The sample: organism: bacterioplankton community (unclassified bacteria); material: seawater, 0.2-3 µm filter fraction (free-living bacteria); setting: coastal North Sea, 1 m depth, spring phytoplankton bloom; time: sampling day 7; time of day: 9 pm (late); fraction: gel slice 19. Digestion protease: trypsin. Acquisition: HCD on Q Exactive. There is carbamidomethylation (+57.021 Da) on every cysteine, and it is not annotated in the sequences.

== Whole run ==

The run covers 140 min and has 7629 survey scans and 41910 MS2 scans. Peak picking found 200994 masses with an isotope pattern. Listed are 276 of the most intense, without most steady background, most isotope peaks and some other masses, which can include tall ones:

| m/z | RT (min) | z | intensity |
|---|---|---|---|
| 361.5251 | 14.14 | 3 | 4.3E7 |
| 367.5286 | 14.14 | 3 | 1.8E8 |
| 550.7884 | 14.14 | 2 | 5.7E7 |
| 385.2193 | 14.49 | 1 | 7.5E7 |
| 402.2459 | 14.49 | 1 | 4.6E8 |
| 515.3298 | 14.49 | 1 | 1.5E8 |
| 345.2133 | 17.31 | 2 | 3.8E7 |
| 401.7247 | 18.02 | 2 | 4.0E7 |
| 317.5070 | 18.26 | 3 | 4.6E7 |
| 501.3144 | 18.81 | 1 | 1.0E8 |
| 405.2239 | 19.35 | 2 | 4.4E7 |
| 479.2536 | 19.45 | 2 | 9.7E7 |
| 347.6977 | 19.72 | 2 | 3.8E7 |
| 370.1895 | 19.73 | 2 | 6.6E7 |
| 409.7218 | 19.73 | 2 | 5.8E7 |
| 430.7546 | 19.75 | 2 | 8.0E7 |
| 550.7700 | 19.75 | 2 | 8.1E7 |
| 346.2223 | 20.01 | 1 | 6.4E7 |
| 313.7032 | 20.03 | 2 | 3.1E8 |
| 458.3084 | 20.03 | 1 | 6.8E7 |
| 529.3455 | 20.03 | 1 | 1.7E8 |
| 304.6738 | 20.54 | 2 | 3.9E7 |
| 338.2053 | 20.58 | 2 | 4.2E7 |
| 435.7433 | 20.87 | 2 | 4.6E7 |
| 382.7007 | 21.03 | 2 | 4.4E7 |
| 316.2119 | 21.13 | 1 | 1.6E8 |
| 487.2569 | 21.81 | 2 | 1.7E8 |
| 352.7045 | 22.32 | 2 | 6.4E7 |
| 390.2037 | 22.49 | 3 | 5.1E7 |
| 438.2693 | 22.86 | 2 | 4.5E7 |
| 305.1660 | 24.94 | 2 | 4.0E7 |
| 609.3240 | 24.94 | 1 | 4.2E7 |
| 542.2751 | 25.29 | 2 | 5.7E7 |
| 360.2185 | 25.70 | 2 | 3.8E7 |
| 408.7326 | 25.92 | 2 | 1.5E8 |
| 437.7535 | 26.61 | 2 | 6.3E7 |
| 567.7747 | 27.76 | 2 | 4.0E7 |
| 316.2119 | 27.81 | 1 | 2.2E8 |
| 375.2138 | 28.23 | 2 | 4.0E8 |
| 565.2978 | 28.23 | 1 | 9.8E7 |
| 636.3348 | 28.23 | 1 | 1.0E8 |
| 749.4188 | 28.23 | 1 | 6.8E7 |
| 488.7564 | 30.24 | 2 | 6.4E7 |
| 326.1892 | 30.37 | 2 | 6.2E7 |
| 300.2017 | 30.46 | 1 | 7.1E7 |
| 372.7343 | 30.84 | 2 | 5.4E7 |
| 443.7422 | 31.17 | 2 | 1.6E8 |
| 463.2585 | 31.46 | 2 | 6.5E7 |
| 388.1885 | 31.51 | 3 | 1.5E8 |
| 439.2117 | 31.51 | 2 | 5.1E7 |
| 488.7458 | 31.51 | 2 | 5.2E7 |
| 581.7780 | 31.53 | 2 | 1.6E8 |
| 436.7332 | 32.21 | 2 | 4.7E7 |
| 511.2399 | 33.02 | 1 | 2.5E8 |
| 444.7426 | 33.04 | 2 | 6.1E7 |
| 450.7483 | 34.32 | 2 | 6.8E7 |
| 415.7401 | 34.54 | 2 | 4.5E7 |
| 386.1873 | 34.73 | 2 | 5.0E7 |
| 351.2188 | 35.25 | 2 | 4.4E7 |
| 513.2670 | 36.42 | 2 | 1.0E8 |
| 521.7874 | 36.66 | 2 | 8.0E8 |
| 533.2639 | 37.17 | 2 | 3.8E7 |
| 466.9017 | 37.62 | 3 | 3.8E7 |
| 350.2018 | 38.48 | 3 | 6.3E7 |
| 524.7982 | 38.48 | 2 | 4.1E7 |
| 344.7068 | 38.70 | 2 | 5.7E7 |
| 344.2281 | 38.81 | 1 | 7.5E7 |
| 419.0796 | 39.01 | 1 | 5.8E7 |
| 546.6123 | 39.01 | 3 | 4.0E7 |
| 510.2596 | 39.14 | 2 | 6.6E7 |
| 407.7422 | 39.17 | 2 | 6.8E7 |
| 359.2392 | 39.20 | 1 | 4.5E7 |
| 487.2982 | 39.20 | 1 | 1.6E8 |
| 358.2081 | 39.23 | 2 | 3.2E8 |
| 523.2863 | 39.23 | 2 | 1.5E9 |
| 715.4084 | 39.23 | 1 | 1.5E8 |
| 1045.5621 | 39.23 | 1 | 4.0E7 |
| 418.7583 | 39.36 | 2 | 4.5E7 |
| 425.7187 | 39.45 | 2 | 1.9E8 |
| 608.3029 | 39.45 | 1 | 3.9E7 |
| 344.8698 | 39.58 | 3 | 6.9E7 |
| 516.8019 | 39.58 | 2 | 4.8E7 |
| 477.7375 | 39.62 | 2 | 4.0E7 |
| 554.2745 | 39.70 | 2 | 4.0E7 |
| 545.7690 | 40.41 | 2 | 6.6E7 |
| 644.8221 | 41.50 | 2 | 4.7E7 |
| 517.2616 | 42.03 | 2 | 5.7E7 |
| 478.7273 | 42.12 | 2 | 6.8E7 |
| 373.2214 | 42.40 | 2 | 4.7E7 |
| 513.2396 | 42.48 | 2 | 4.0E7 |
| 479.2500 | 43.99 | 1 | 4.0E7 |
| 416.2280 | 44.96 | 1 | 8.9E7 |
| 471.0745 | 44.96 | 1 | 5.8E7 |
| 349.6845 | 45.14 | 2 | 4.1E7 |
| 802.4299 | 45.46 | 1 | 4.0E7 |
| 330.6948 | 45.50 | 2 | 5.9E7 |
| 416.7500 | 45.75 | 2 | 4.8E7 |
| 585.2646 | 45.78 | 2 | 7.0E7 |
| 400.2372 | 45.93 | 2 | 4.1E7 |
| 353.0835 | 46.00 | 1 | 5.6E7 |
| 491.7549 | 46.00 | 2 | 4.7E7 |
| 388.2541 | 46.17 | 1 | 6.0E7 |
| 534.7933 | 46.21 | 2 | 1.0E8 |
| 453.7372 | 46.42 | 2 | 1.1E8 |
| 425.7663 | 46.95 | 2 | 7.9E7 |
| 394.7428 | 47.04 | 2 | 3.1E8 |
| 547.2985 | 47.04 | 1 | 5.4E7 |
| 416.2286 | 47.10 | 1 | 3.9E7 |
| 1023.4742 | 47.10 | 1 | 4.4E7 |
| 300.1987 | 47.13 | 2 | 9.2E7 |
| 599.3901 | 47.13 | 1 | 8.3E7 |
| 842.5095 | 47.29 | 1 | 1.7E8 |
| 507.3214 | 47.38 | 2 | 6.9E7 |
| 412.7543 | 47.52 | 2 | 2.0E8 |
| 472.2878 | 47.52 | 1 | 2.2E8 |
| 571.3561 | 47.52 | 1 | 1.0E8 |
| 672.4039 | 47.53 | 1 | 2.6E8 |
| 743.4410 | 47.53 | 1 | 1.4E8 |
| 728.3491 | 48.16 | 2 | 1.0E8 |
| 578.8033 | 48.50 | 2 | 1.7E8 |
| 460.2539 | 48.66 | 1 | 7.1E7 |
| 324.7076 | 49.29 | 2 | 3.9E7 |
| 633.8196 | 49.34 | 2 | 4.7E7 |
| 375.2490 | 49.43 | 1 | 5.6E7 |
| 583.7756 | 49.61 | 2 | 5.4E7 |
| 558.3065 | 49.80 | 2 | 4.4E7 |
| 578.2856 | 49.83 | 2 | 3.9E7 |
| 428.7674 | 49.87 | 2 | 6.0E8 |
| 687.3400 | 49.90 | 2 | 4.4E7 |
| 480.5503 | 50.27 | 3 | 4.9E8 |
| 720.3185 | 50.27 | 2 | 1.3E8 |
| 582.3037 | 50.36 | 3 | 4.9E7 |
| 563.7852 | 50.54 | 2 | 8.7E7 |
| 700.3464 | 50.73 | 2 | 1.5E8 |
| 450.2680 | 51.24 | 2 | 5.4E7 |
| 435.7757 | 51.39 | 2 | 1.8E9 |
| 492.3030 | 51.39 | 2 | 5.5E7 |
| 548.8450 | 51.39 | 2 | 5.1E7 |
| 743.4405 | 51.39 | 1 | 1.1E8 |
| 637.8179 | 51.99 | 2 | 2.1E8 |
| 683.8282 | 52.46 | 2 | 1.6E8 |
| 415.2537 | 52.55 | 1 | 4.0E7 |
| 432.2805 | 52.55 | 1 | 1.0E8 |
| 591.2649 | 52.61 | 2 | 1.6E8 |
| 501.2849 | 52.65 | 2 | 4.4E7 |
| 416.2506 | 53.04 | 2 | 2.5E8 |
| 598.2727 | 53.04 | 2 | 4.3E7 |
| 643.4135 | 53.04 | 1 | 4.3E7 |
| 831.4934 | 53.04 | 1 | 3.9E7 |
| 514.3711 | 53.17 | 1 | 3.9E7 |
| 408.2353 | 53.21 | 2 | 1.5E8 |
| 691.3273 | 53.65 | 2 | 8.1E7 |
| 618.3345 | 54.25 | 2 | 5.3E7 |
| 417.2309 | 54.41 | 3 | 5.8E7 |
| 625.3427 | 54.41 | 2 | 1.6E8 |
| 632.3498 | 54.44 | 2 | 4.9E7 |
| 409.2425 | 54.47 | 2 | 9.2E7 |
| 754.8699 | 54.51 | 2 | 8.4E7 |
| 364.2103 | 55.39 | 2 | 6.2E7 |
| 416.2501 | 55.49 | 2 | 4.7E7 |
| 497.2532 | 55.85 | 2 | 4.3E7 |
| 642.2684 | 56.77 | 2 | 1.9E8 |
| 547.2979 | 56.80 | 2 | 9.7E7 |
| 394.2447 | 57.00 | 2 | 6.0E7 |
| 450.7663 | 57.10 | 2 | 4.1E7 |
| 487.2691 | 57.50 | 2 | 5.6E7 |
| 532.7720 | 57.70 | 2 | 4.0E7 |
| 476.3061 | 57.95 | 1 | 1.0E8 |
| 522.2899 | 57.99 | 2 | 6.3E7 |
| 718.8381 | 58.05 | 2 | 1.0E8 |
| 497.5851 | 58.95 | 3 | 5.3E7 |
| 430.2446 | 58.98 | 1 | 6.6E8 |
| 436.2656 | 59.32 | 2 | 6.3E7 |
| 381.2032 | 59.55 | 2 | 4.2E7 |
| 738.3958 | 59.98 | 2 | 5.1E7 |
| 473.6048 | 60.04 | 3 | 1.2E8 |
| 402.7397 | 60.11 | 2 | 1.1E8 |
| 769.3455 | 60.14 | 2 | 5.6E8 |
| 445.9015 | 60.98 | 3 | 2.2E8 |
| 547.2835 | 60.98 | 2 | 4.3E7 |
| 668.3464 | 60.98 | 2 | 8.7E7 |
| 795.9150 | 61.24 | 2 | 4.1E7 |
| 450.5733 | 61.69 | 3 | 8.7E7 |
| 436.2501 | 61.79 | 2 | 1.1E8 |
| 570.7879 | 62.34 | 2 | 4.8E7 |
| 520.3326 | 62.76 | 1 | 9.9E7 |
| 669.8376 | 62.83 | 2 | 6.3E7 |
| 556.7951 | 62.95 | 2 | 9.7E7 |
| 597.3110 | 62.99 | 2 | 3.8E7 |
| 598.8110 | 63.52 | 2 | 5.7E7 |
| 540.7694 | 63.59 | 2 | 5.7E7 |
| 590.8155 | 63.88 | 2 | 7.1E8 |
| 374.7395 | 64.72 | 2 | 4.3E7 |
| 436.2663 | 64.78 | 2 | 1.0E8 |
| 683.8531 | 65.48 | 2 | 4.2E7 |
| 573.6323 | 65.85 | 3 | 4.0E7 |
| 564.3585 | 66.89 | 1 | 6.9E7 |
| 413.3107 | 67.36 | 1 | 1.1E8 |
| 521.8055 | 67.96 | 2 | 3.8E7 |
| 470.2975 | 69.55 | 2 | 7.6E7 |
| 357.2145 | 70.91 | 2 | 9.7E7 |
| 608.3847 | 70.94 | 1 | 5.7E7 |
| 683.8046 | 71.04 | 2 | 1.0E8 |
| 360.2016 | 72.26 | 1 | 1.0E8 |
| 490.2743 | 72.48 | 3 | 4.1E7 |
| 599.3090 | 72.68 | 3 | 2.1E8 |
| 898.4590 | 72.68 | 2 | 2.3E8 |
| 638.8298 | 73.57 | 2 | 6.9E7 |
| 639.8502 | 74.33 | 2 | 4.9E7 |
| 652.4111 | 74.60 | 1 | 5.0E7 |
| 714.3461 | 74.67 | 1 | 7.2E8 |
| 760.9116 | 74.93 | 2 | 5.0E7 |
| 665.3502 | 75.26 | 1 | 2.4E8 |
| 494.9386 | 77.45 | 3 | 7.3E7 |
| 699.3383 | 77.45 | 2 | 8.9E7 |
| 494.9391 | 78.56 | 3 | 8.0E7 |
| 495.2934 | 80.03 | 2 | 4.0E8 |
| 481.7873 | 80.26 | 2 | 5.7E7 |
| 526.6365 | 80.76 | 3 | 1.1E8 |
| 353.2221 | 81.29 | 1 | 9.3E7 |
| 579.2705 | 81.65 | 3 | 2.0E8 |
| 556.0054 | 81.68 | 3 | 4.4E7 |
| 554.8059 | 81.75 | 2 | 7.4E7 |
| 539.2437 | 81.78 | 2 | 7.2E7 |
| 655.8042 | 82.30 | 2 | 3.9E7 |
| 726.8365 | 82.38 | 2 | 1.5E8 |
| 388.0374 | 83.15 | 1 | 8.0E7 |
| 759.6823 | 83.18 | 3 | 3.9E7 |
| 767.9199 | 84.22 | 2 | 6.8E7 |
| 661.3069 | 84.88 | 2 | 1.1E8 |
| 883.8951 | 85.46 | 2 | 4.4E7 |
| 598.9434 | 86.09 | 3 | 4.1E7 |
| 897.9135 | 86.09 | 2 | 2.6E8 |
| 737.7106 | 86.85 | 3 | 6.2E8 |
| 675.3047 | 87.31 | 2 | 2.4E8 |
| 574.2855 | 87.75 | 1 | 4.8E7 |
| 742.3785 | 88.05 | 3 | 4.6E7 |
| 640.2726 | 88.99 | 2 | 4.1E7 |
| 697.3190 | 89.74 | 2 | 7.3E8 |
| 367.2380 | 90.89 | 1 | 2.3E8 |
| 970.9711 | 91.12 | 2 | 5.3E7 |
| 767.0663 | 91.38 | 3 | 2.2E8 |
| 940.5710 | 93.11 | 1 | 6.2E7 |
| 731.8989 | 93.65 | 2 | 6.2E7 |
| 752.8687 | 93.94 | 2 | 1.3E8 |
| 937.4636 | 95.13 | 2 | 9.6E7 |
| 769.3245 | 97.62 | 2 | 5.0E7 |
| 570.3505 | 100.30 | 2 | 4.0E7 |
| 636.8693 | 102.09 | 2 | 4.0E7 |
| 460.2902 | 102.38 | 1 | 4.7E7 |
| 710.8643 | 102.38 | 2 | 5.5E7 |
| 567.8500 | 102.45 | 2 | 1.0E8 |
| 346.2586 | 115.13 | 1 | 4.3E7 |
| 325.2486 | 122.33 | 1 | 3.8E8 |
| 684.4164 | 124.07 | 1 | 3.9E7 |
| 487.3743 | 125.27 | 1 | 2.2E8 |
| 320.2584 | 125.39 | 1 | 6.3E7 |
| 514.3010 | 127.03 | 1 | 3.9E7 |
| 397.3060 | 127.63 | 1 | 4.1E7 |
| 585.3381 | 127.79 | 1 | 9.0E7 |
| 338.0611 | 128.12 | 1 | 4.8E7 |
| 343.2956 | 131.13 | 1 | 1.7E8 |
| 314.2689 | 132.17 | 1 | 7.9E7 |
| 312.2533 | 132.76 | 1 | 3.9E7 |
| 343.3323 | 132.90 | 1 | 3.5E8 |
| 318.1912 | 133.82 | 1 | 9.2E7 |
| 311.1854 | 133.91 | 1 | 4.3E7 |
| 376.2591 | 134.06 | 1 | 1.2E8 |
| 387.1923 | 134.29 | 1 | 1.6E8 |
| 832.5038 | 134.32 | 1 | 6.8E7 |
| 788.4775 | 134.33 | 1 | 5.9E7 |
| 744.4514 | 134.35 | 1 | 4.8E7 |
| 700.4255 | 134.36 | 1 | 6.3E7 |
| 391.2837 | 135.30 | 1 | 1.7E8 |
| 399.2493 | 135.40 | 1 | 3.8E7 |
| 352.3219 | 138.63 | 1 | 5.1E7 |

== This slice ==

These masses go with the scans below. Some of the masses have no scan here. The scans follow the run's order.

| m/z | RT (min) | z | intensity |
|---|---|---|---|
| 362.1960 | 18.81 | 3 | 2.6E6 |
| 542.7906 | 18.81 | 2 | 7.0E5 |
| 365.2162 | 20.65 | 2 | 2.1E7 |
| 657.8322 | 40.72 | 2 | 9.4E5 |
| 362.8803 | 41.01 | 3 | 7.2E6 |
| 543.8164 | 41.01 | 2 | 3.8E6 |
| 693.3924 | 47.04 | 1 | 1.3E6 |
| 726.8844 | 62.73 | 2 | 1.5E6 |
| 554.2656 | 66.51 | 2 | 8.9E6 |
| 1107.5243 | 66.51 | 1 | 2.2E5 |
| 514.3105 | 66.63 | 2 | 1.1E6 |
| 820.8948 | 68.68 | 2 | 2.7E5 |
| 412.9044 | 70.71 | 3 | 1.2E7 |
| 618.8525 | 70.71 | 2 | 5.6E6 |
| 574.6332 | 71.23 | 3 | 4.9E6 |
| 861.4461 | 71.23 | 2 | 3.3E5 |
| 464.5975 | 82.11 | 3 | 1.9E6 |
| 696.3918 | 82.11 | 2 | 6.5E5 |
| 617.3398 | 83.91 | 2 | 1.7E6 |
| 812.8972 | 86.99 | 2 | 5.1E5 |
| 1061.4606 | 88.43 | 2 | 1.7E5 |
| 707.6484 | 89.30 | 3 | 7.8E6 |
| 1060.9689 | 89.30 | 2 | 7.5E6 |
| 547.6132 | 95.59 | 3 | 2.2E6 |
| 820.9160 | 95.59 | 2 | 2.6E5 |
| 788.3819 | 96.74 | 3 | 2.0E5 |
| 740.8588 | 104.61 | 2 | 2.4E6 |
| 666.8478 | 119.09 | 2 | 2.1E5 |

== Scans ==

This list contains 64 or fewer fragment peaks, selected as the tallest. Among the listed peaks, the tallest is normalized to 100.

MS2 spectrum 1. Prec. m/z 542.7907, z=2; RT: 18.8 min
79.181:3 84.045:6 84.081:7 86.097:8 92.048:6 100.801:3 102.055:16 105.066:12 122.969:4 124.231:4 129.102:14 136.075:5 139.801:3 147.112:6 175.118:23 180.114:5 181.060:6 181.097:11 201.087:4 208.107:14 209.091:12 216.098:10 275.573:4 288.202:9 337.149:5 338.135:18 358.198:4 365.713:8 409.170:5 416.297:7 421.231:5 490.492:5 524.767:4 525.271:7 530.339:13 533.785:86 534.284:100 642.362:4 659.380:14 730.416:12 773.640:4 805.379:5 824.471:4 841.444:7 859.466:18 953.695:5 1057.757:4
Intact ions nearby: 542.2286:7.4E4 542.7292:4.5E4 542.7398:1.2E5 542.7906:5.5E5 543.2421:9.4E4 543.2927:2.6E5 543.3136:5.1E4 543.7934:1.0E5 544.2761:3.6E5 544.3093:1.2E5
Peak labels: E-H2O immonium at 84.05; K-NH3 immonium at 84.08; L/I immonium at 86.10; E immonium at 102.06; y1 at 175.12; internal-EA at 201.09; b2-H2O at 208.11; b2-NH3 at 209.09; y2 at 288.20; b3-H2O at 337.15; b3-NH3 at 338.14; y6++ at 365.71; b4-NH3 at 409.17; y3 at 416.30; y7-H2O++ at 421.23; y4 at 530.34; p-H2O++ at 533.79; p-H2O++ 13C at 534.28; y5 at 659.38; y6 at 730.42; y7-H2O at 841.44; y7 at 859.47
Candidates, best first:
* QPEAENKIR: 99%

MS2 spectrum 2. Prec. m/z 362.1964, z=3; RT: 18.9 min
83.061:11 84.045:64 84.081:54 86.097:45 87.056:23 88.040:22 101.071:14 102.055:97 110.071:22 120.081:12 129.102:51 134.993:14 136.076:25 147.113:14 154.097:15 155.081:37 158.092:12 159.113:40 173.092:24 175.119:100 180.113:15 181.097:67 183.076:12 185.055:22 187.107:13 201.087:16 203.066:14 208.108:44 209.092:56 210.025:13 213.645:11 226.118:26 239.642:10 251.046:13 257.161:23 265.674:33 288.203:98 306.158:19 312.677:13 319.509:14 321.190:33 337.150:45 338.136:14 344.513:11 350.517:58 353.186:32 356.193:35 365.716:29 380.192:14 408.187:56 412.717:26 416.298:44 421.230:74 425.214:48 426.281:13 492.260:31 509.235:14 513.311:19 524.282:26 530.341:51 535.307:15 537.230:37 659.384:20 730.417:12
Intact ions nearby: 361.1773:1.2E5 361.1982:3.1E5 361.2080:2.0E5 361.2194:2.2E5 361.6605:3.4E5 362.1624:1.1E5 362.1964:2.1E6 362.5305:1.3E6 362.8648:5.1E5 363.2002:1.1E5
The same neutral mass as scan 1, in a different charge state and at about the same time. Shared peaks include that scan's y1, y2, y3, y4, y5, y6 and y6++.
Peak labels: E-H2O immonium at 84.05; K-NH3 immonium at 84.08; L/I immonium at 86.10; N immonium at 87.06; a1 at 101.07; E immonium at 102.06; y1-NH3 at 158.09; internal-EA-CO at 173.09; y1 at 175.12; internal-EA-H2O at 183.08; internal-EA at 201.09; b2-H2O at 208.11; b2-NH3 at 209.09; b2 at 226.12; y4-NH3++ at 257.16; y4++ at 265.67; y2 at 288.20; y8+++ at 319.51; y5-H2O++ at 321.19; b3-H2O at 337.15; b3-NH3 at 338.14; p-H2O+++ at 356.19; y6++ at 365.72; b4-H2O at 408.19; y3 at 416.30; y7-H2O++ at 421.23; y4-NH3 at 513.31; y4 at 530.34; b5-H2O at 537.23; y5 at 659.38; y6 at 730.42
Candidates, best first:
* QPEAENKIR: 99%

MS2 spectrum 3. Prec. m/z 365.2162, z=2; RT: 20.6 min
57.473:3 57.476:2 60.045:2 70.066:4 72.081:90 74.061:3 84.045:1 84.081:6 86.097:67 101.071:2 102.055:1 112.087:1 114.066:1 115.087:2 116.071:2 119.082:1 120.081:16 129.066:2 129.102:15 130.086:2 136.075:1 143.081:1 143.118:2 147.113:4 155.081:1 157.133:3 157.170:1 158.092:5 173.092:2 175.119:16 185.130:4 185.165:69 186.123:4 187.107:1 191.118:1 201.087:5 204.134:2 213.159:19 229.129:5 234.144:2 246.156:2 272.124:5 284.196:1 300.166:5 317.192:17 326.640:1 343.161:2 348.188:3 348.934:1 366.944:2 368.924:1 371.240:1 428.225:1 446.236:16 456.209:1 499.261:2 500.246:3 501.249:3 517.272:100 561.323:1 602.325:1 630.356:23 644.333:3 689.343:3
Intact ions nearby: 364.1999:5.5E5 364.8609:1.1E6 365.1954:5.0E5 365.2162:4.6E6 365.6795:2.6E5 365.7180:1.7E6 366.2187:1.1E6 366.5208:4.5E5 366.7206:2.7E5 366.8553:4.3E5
Peak labels: none made
Candidates, best first: unknown

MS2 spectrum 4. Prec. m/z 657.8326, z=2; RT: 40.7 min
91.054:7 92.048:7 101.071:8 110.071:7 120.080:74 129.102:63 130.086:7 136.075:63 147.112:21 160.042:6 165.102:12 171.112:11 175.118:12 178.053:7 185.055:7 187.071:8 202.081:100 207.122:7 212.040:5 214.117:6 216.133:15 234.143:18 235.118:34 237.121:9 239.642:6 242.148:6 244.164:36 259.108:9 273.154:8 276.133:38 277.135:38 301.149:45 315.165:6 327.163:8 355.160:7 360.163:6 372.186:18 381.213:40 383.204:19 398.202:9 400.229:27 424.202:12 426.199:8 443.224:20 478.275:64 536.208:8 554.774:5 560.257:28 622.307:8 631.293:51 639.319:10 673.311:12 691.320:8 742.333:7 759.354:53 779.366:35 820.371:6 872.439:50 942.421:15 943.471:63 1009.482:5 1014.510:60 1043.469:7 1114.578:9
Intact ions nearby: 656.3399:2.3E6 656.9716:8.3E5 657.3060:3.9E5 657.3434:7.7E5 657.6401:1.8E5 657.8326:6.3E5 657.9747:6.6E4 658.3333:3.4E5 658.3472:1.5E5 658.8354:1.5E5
Peak labels: Q immonium at 101.07; internal-VA at 171.11; y1 at 175.12; b2-NH3 at 185.06; b2 at 202.08; internal-NV at 214.12; internal-LQ at 242.15; a3 at 273.15; b3 at 301.15; b4-NH3 at 355.16; b4 at 372.19; y3-NH3 at 383.20; y3 at 400.23; b5-NH3 at 426.20; b5 at 443.22; y4 at 560.26; y5 at 631.29; y6-NH3 at 742.33; y6 at 759.35; y7 at 872.44; y8 at 943.47; y9 at 1014.51
Candidates, best first:
* SNVAALQACPQR: 99%

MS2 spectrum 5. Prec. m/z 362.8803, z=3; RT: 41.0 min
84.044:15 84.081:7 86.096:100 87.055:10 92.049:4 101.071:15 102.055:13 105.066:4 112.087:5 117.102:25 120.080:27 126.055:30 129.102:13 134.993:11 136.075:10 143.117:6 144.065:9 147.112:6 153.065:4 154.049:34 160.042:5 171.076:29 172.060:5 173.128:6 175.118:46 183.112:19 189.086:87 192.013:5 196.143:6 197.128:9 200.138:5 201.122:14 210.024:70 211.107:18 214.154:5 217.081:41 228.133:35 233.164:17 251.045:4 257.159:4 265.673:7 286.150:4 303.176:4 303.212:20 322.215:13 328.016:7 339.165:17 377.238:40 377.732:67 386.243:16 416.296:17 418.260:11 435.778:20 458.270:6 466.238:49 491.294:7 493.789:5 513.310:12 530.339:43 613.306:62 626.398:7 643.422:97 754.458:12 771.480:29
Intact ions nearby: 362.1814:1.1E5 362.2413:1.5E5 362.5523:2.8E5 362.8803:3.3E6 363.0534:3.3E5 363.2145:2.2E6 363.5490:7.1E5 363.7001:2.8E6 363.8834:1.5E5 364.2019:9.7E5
Peak labels: E-H2O immonium at 84.04; K-NH3 immonium at 84.08; L/I immonium at 86.10; N immonium at 87.06; Q immonium at 101.07; E immonium at 102.06; R-NH3 immonium at 112.09; y1 at 175.12; a2 at 189.09; y3-NH3++ at 200.14; b2 at 217.08; internal-VQ at 228.13; y4-NH3++ at 257.16; y4++ at 265.67; y2 at 303.21; y5++ at 322.22; y6-NH3++ at 377.73; y6++ at 386.24; y3 at 416.30; y7++ at 435.78; y8-H2O++ at 491.29; y4-NH3 at 513.31; y4 at 530.34; y5-NH3 at 626.40; y5 at 643.42; y6-NH3 at 754.46; y6 at 771.48
Candidates, best first:
* SEVQLNIKR: 99%

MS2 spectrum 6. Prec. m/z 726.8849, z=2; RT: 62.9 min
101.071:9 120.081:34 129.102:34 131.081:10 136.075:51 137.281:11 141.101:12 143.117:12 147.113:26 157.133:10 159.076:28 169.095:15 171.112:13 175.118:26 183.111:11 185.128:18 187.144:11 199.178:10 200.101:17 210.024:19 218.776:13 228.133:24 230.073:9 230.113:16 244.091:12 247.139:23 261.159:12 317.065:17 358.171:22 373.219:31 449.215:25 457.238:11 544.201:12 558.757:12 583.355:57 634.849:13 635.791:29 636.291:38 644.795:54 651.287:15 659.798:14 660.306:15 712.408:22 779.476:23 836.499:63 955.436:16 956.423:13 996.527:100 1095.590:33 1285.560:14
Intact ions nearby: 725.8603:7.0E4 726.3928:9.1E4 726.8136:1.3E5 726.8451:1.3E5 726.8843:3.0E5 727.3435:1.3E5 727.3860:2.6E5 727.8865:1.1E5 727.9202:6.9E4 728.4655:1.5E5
Peak labels: Q immonium at 101.07; a2 at 131.08; b2 at 159.08; y1 at 175.12; b3 at 230.11; b4 at 358.17; y3 at 373.22; b5 at 457.24; y5 at 583.36; y7 at 779.48; y8 at 836.50; y9 at 996.53; y10 at 1095.59
Candidates, best first:
* TGAQVCGPVPLPTR: 99%

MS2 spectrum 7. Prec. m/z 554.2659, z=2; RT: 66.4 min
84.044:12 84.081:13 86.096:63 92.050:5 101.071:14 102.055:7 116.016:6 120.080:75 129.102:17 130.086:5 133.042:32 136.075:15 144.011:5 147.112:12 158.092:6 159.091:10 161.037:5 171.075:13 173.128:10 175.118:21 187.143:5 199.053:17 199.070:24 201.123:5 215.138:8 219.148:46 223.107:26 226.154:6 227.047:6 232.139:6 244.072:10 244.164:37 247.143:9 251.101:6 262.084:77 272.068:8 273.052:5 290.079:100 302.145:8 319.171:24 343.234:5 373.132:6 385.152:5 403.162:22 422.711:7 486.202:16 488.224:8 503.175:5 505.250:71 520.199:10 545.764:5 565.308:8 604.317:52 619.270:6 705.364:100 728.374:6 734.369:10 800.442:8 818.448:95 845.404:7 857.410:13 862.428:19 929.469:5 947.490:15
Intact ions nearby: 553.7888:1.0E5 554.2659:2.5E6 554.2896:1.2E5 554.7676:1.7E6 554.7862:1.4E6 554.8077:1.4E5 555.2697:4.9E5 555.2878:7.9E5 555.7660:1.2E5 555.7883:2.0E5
Peak labels: E-H2O immonium at 84.04; L/I immonium at 86.10; E immonium at 102.06; a1 at 133.04; y1-NH3 at 158.09; W immonium at 159.09; internal-TV-CO at 173.13; y1 at 175.12; internal-LT-CO at 187.14; internal-TV at 201.12; internal-LT at 215.14; y2 at 232.14; a2 at 262.08; b2-H2O at 272.07; b2 at 290.08; y3-NH3 at 302.15; y3 at 319.17; b3-H2O at 385.15; b3 at 403.16; b4-H2O at 486.20; y4-NH3 at 488.22; y4 at 505.25; y5 at 604.32; y6 at 705.36; y7-H2O at 800.44; y7 at 818.45; y8 at 947.49
Candidates, best first:
* CELTVWSGR: 99%

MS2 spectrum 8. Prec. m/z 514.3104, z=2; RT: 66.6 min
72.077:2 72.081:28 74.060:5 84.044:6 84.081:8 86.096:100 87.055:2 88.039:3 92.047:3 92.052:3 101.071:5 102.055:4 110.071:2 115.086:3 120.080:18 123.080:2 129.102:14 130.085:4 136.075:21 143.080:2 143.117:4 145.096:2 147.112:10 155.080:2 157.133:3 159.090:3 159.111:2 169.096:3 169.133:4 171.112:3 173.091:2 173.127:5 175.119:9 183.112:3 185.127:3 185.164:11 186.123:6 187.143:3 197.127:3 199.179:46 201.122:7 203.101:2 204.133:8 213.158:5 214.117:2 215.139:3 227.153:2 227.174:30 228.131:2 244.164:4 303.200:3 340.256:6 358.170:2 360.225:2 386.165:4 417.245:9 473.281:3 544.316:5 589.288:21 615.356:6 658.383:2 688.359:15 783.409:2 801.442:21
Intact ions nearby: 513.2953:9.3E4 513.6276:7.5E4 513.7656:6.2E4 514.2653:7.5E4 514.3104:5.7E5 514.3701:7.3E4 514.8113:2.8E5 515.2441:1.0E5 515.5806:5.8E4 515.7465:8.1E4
Peak labels: V immonium at 72.08; K-NH3 immonium at 84.08; L/I immonium at 86.10; D immonium at 88.04; y1-H2O at 129.10; y1-NH3 at 130.09; y1 at 147.11; internal-LV-CO at 185.16; y2-H2O at 186.12; a2 at 199.18; y2 at 204.13; internal-LV at 213.16; internal-GGV at 214.12; b2 at 227.17; y3 at 303.20; b3 at 340.26; y4 at 360.23; y5 at 417.25; y7 at 589.29; y8 at 688.36; y9 at 801.44
Candidates, best first:
* LLLVGDGGVGK: 50%
* LILVGDGGVGK: 50%
Leucine and isoleucine cannot be told apart here.

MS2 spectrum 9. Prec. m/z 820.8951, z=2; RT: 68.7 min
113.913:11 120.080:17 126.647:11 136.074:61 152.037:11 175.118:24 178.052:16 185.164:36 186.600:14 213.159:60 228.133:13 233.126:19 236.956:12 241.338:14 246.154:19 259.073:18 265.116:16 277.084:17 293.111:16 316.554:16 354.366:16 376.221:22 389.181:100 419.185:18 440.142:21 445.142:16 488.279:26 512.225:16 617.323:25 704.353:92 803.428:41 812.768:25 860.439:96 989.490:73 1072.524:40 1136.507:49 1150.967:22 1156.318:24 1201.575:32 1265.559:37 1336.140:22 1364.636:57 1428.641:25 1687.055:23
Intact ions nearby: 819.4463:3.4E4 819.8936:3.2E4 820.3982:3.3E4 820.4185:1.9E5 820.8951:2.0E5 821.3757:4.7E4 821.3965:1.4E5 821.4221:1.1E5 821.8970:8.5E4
Peak labels: Y immonium at 136.07; y1 at 175.12; a2 at 185.16; b2 at 213.16; y2 at 246.15; internal-EM(ox)-H2O at 259.07; internal-YE-CO at 265.12; internal-EM(ox) at 277.08; internal-YE at 293.11; b3 at 376.22; y4 at 488.28; y5 at 617.32; y6 at 704.35; y7 at 803.43; y8 at 860.44; y9 at 989.49; y10-CH4SO at 1072.52; y11 at 1265.56
Candidates, best first:
* VLYEM(ox)EGVSEELAR: 99%

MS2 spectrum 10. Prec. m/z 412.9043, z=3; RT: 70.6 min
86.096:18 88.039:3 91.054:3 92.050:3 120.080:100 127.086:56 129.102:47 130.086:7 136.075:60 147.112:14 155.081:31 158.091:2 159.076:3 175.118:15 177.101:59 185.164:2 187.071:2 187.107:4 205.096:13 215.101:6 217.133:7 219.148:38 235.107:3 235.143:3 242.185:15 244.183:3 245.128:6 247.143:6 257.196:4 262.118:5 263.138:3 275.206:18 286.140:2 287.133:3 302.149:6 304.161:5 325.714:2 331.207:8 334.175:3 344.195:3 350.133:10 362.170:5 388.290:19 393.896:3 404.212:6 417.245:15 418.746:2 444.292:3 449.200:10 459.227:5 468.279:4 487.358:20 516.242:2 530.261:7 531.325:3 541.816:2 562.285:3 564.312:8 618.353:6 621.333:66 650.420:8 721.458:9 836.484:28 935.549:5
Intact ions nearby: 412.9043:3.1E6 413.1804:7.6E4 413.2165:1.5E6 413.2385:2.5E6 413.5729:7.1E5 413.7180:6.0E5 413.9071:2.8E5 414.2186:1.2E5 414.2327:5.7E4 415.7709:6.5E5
Peak labels: L/I immonium at 86.10; D immonium at 88.04; F immonium at 120.08; a2 at 127.09; y1-H2O at 129.10; y1-NH3 at 130.09; Y immonium at 136.08; y1 at 147.11; b2 at 155.08; internal-DA-CO at 159.08; internal-DA at 187.07; internal-VD-CO at 187.11; internal-VD at 215.10; internal-PF-CO at 217.13; internal-FV-CO at 219.15; internal-AY at 235.11; internal-YV-CO at 235.14; internal-LK at 242.19; y4++ at 244.18; internal-PF at 245.13; internal-FV at 247.14; y2-H2O at 257.20; internal-YV at 263.14; y2 at 275.21; internal-VDA at 286.14; b3 at 302.15; y5++ at 325.71; internal-AYV at 334.18; internal-PFV at 344.20; internal-DAY at 350.13; internal-FVD at 362.17; y3 at 388.29; y10+++ at 393.90; y7++ at 418.75; internal-VDAY at 449.20; y8++ at 468.28; y4 at 487.36; b5 at 516.24; internal-PFVDA at 530.26; y9++ at 541.82; y5 at 650.42; y6 at 721.46; y7 at 836.48; y8 at 935.55
Candidates, best first:
* GPFVDAYVLKK: 99%

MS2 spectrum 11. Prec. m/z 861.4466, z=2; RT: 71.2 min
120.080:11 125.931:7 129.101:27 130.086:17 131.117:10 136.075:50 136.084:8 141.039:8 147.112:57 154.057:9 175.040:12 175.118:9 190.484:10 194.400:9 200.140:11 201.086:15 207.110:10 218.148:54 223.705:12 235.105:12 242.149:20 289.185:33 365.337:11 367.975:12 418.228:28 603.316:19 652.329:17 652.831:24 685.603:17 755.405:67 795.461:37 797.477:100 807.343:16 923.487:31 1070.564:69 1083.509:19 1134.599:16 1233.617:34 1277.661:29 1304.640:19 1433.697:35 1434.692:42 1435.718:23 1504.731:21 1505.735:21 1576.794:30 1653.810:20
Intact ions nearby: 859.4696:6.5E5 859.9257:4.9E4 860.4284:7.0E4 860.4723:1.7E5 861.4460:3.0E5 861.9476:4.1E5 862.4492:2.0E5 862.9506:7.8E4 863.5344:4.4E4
Peak labels: F immonium at 120.08; y1-H2O at 129.10; y1-NH3 at 130.09; Y immonium at 136.08; y1 at 147.11; internal-AE at 201.09; internal-YA-CO at 207.11; y2 at 218.15; internal-YA at 235.11; b2 at 242.15; y3 at 289.19; y4 at 418.23; y6 at 652.33; b11++ at 652.83; b6 at 755.41; b8 at 923.49; b9 at 1070.56; b10 at 1233.62; b12 at 1433.70; b12 13C at 1434.69; b13 at 1504.73; b13 13C at 1505.74
Candidates, best first:
* LQIERDPAFYAEAAK: 99%

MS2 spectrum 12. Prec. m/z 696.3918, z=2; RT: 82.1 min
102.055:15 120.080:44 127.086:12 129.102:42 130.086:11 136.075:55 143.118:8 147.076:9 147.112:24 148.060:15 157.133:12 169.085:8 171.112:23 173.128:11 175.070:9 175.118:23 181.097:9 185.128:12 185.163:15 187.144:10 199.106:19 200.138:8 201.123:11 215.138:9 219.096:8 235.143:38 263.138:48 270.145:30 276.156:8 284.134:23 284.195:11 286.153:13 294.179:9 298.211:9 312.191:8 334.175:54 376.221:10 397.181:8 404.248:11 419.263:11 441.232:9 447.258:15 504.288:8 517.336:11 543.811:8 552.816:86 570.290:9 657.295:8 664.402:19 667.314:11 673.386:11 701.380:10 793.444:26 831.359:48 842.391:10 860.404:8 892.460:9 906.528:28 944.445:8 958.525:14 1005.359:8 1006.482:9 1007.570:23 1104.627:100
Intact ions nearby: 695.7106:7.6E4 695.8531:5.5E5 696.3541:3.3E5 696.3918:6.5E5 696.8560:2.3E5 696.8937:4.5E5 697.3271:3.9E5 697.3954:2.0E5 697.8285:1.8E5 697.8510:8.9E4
Peak labels: E immonium at 102.06; F immonium at 120.08; y1-H2O at 129.10; y1-NH3 at 130.09; a2 at 147.08; y1 at 147.11; b2 at 175.07; b3-H2O at 270.15; y2 at 276.16; internal-IPT-H2O at 294.18; internal-IPT at 312.19; y3 at 404.25; internal-PTIE at 441.23; y8++ at 504.29; y4 at 517.34; y9-H2O++ at 543.81; y9++ at 552.82; y5 at 664.40; internal-PTIEFL at 701.38; y6 at 793.44; y7 at 906.53; y8 at 1007.57; y9 at 1104.63
Candidates, best first:
* SSIPTIEFLKEK: 99%

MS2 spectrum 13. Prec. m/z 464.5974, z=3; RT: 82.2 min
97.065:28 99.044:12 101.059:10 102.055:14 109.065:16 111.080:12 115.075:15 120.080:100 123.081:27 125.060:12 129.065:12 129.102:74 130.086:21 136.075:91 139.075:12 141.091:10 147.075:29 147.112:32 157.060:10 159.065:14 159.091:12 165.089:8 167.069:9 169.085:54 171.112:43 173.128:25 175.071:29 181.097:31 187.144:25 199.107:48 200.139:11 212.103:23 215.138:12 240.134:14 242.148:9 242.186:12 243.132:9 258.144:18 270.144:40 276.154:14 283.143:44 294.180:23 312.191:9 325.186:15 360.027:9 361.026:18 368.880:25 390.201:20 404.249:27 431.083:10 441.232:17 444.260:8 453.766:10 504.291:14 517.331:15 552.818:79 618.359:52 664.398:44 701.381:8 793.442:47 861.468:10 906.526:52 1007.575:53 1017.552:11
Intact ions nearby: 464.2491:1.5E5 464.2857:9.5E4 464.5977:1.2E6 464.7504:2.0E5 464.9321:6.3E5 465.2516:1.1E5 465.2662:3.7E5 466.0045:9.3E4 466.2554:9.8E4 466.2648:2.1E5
The same neutral mass as scan 12, in a different charge state and at about the same time. Shared peaks include that scan's y3, y4, y5, y6, y7, y8, y8++ and y9++.
Peak labels: E immonium at 102.06; F immonium at 120.08; y1-H2O at 129.10; y1-NH3 at 130.09; a2 at 147.08; y1 at 147.11; b2-H2O at 157.06; b2 at 175.07; y2-H2O at 258.14; b3-H2O at 270.14; y2 at 276.15; internal-IPT-H2O at 294.18; internal-IPT at 312.19; y9+++ at 368.88; internal-IEF at 390.20; y3 at 404.25; internal-PTIE at 441.23; y7++ at 453.77; y8++ at 504.29; y4 at 517.33; y9++ at 552.82; y5 at 664.40; internal-PTIEFL at 701.38; y6 at 793.44; y7 at 906.53; y8 at 1007.58
Candidates, best first:
* SSIPTIEFLKEK: 99%

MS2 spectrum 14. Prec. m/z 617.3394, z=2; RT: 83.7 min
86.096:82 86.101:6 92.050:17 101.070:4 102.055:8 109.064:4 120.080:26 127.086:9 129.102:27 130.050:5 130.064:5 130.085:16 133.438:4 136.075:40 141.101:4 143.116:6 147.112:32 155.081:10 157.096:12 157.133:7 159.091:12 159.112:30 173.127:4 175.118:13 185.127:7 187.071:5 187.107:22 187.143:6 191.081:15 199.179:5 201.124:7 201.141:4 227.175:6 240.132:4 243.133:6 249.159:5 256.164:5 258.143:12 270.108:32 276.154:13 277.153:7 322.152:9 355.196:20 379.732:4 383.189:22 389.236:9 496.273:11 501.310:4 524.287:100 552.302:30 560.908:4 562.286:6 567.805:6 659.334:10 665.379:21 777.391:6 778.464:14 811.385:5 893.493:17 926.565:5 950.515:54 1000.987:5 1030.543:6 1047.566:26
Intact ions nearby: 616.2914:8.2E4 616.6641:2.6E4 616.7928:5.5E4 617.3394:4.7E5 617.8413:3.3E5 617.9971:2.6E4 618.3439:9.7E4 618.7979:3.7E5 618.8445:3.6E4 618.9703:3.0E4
Peak labels: none made
Candidates, best first: no reliable match

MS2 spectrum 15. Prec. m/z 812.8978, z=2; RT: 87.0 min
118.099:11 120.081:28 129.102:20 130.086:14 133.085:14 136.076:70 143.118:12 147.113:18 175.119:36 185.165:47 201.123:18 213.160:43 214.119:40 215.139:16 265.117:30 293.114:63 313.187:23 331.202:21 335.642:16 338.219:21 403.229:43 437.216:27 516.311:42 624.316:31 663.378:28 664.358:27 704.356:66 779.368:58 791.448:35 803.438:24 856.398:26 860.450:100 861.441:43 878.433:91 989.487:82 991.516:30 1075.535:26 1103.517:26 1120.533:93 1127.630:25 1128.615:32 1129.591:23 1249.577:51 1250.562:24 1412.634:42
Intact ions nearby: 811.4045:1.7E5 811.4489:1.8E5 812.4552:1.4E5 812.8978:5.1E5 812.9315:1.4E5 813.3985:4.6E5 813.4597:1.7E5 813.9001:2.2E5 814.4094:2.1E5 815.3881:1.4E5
Compared with scan 9, this peptide measures about 15.99 Da lighter. Shared peaks include scan 9's b2, y1, y6, y8 and y9. Shifted by that mass: that scan's y11 to 1249.58.
Peak labels: Y immonium at 136.08; y1 at 175.12; a2 at 185.17; b2 at 213.16; internal-YE-CO at 265.12; internal-YE at 293.11; y6 at 704.36; y8 at 860.45; y9 at 989.49; y10-NH3 at 1103.52; y10 at 1120.53; y11 at 1249.58; y12 at 1412.63
Candidates, best first:
* VLYEMEGVSEELAR: 99%

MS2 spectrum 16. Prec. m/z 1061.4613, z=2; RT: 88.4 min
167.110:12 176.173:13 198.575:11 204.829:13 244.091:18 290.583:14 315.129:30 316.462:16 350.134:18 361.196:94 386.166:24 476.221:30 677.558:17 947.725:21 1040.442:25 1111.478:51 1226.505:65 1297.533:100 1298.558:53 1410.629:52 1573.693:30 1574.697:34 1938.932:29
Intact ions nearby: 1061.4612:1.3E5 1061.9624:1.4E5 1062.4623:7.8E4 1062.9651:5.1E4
Peak labels: internal-QD at 244.09; b3 at 315.13; internal-DAY at 350.13; y2 at 361.20; b4 at 386.17; y3 at 476.22; y8 at 1040.44; y9 at 1111.48; y10 at 1226.51; y11 at 1297.53; y12 at 1410.63; y13 at 1573.69; y13 13C at 1574.70
Candidates, best first:
* AQDAYYLAN(deam)AQASYDDWR: 99%

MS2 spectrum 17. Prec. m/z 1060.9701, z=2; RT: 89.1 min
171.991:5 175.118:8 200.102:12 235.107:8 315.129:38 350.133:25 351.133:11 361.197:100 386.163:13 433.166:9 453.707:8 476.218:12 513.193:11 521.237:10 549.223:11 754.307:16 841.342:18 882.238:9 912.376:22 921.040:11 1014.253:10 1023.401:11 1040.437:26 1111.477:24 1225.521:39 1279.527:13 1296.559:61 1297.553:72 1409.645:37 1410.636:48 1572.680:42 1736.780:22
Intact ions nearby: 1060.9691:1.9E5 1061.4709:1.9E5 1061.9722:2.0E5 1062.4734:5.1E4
Against scan 16, the neutral mass is about 0.98 Da lighter. The peaks in common include that scan's b3, b4, y2, y3, y8 and y9. Moved by the same mass: that scan's y10 to 1225.52, y11 to 1296.56, y12 to 1409.65, y13 to 1572.68.
Peak labels: y1 at 175.12; b2 at 200.10; internal-AY at 235.11; b3 at 315.13; internal-DAY at 350.13; y2 at 361.20; b4 at 386.16; y3 at 476.22; internal-DAYY at 513.19; a5 at 521.24; b5 at 549.22; y5 at 754.31; y6 at 841.34; y7 at 912.38; y8-NH3 at 1023.40; y8 at 1040.44; y9 at 1111.48; y10 at 1225.52; y11-NH3 at 1279.53; y11 at 1296.56; y11 13C at 1297.55; y12 at 1409.65; y13 at 1572.68
Candidates, best first:
* AQDAYYLANAQASYDDWR: 99%

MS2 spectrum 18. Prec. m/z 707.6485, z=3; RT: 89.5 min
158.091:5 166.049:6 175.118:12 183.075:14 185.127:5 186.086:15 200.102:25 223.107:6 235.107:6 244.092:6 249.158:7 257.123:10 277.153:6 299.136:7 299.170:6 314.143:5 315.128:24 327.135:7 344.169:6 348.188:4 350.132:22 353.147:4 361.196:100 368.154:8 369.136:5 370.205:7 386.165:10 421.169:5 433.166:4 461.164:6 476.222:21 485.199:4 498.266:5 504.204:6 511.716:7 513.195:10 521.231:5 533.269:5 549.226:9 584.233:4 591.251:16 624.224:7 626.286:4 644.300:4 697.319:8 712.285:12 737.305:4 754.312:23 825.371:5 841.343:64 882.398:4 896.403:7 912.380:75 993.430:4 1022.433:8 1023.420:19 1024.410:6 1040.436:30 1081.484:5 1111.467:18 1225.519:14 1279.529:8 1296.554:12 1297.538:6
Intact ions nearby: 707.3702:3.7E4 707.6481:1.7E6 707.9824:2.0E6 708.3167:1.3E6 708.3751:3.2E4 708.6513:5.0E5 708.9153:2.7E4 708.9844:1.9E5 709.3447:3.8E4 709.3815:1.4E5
Same neutral mass as scan 17, at another charge and at about the same time. Recurring here: scan 17's y3, y5, y6, y7, y8, y9, y10 and y11.
Peak labels: y1-NH3 at 158.09; y1 at 175.12; b2-NH3 at 183.08; internal-LA at 185.13; internal-AN at 186.09; b2 at 200.10; internal-AY at 235.11; internal-QD at 244.09; internal-YL-CO at 249.16; internal-ANA at 257.12; internal-YL at 277.15; internal-LAN at 299.17; internal-NAQ at 314.14; b3 at 315.13; y2-NH3 at 344.17; internal-YLA at 348.19; internal-DAY at 350.13; y2 at 361.20; b4-H2O at 368.15; b4-NH3 at 369.14; internal-LANA at 370.21; b4 at 386.17; y6++ at 421.17; y3 at 476.22; y8-H2O++ at 511.72; internal-DAYY at 513.20; a5 at 521.23; b5 at 549.23; y4 at 591.25; b6 at 712.29; y5 at 754.31; b7 at 825.37; y6 at 841.34; b8 at 896.40; y7 at 912.38; b9-NH3 at 993.43; y8-H2O at 1022.43; y8-NH3 at 1023.42; y8 at 1040.44; b10 at 1081.48; y9 at 1111.47; y10 at 1225.52; y11-NH3 at 1279.53; y11 at 1296.55
Candidates, best first:
* AQDAYYLANAQASYDDWR: 99%

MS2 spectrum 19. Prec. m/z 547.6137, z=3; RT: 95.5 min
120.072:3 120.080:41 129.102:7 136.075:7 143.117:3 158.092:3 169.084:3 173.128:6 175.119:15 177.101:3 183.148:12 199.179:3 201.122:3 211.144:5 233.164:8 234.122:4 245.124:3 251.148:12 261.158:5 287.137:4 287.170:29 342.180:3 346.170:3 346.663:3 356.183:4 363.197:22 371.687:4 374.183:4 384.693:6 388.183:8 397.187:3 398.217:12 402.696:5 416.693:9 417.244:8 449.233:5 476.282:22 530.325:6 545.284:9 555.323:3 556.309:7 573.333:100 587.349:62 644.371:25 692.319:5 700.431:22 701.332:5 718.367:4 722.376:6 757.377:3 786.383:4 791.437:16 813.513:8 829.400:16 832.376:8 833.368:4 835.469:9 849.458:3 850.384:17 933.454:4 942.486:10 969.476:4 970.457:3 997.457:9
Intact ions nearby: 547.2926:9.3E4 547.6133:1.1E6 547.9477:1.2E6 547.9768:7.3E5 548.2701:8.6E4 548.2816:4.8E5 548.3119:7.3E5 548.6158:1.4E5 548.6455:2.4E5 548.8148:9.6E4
Peak labels: F immonium at 120.08; y1-NH3 at 158.09; y1 at 175.12; internal-PL-CO at 183.15; internal-PL at 211.14; y2-NH3 at 245.12; b2 at 251.15; y5++ at 287.17; y3-NH3 at 346.17; b5++ at 346.66; y3 at 363.20; b6-H2O++ at 388.18; b6++ at 397.19; b3 at 398.22; b7-H2O++ at 416.69; y4 at 476.28; b4 at 545.28; y5-H2O at 555.32; y5-NH3 at 556.31; y5 at 573.33; y6 at 644.37; b5 at 692.32; y7 at 791.44; b7-H2O at 832.38; b7 at 850.38; b8-CH4SO at 933.45; b8 at 997.46
Candidates, best first:
* LHFFM(ox)TGFAPLTSR: 99%

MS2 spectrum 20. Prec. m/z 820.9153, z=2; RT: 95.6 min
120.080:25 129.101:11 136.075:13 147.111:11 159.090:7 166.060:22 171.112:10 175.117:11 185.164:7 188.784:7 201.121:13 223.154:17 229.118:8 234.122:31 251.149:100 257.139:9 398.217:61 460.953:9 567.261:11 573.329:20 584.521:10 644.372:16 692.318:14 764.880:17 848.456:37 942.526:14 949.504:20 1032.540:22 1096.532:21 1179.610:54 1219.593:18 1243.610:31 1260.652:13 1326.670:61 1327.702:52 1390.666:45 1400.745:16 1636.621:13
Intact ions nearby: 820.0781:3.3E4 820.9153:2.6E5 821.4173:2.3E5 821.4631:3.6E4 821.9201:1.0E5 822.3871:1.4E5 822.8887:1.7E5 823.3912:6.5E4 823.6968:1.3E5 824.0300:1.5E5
Same neutral mass as scan 19, at another charge and at about the same time. The peaks in common include scan 19's b2, b3, b5, y1, y5 and y6.
Peak labels: F immonium at 120.08; y1 at 175.12; a2 at 223.15; b2 at 251.15; b3 at 398.22; y5 at 573.33; y6 at 644.37; b5 at 692.32; y8 at 848.46; y9 at 949.50; y10-CH4SO at 1032.54; y10 at 1096.53; y11-CH4SO at 1179.61; y11 at 1243.61; y12-CH4SO at 1326.67; y12 at 1390.67
Candidates, best first:
* LHFFM(ox)TGFAPLTSR: 99%

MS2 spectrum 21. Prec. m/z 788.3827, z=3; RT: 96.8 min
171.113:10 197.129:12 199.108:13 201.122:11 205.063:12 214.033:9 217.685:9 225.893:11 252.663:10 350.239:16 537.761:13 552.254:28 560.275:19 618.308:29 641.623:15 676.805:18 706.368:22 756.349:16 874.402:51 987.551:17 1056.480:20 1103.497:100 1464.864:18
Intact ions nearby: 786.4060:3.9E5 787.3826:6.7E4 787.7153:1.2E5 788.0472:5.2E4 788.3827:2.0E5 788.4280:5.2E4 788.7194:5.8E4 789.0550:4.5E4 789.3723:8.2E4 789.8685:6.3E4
Peak labels: internal-LG at 171.11; y2-NH3 at 201.12; b2 at 205.06; y10++ at 552.25; b5 at 560.28; y6 at 618.31; b8 at 874.40; y10 at 1103.50
Candidates, best first:
* M(ox)GELLGQEVTLAPDCIGDEVAK picked at isotope +2: 60%

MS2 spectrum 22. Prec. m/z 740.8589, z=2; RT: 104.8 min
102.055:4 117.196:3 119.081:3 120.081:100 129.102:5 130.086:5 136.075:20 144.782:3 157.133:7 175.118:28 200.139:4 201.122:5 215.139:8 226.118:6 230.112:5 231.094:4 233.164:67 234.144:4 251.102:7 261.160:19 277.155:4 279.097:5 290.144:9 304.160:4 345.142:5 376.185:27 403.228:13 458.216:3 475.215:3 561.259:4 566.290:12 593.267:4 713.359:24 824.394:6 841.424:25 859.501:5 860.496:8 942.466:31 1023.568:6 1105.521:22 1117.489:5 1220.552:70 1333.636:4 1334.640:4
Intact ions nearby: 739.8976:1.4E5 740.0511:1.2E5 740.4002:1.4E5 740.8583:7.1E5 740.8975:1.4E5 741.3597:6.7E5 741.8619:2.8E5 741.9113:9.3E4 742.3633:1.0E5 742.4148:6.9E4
Peak labels: F immonium at 120.08; Y immonium at 136.08; y1 at 175.12; internal-TQ at 230.11; a2 at 233.16; internal-DY-CO at 251.10; b2 at 261.16; internal-YL at 277.16; internal-DY at 279.10; y2 at 290.14; b3 at 376.19; y3 at 403.23; y4 at 566.29; y5 at 713.36; y6-NH3 at 824.39; y6 at 841.42; y7 at 942.47; y8 at 1105.52; y9 at 1220.55; y10 at 1333.64; y10 13C at 1334.64
Candidates, best first:
* FLDYTQFYLDR: 99%

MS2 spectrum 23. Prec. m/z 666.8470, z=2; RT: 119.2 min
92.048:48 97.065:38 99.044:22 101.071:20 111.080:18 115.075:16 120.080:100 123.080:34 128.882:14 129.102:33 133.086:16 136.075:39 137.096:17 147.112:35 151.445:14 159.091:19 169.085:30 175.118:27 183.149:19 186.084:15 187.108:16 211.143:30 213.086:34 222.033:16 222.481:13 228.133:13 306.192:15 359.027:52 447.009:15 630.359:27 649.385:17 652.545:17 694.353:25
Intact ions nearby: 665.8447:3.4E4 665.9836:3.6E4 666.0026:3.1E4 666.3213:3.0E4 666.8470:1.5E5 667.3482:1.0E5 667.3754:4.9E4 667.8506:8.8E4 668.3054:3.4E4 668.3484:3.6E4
Peak labels: none made
Candidates, best first: not identified

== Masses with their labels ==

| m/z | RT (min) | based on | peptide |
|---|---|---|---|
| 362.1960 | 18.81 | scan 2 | QPEAENKIR |
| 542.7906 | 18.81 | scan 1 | QPEAENKIR |
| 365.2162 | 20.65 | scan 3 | unassigned |
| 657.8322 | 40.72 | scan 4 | SNVAALQACPQR |
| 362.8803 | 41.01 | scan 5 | SEVQLNIKR |
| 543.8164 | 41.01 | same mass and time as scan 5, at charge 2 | SEVQLNIKR |
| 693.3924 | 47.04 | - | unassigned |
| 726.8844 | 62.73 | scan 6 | TGAQVCGPVPLPTR |
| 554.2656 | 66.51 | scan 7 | CELTVWSGR |
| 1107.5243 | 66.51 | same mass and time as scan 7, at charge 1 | CELTVWSGR |
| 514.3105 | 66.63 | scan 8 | LLLVGDGGVGK (I or L uncertain) |
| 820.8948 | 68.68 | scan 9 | VLYEM(ox)EGVSEELAR |
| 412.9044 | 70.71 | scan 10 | GPFVDAYVLKK |
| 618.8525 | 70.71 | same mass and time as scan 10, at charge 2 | GPFVDAYVLKK |
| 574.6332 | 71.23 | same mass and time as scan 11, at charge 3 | LQIERDPAFYAEAAK |
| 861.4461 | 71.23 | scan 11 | LQIERDPAFYAEAAK |
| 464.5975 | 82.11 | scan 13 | SSIPTIEFLKEK |
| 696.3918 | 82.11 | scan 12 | SSIPTIEFLKEK |
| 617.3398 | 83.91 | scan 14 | unassigned |
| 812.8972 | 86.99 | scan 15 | VLYEMEGVSEELAR |
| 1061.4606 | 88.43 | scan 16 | AQDAYYLAN(deam)AQASYDDWR |
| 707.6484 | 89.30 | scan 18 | AQDAYYLANAQASYDDWR |
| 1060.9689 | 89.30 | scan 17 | AQDAYYLANAQASYDDWR |
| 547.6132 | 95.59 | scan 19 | LHFFM(ox)TGFAPLTSR |
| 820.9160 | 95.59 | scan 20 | LHFFM(ox)TGFAPLTSR |
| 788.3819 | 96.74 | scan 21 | M(ox)GELLGQEVTLAPDCIGDEVAK picked at isotope +2 (uncertain) |
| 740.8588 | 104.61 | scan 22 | FLDYTQFYLDR |
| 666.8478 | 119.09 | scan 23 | unassigned |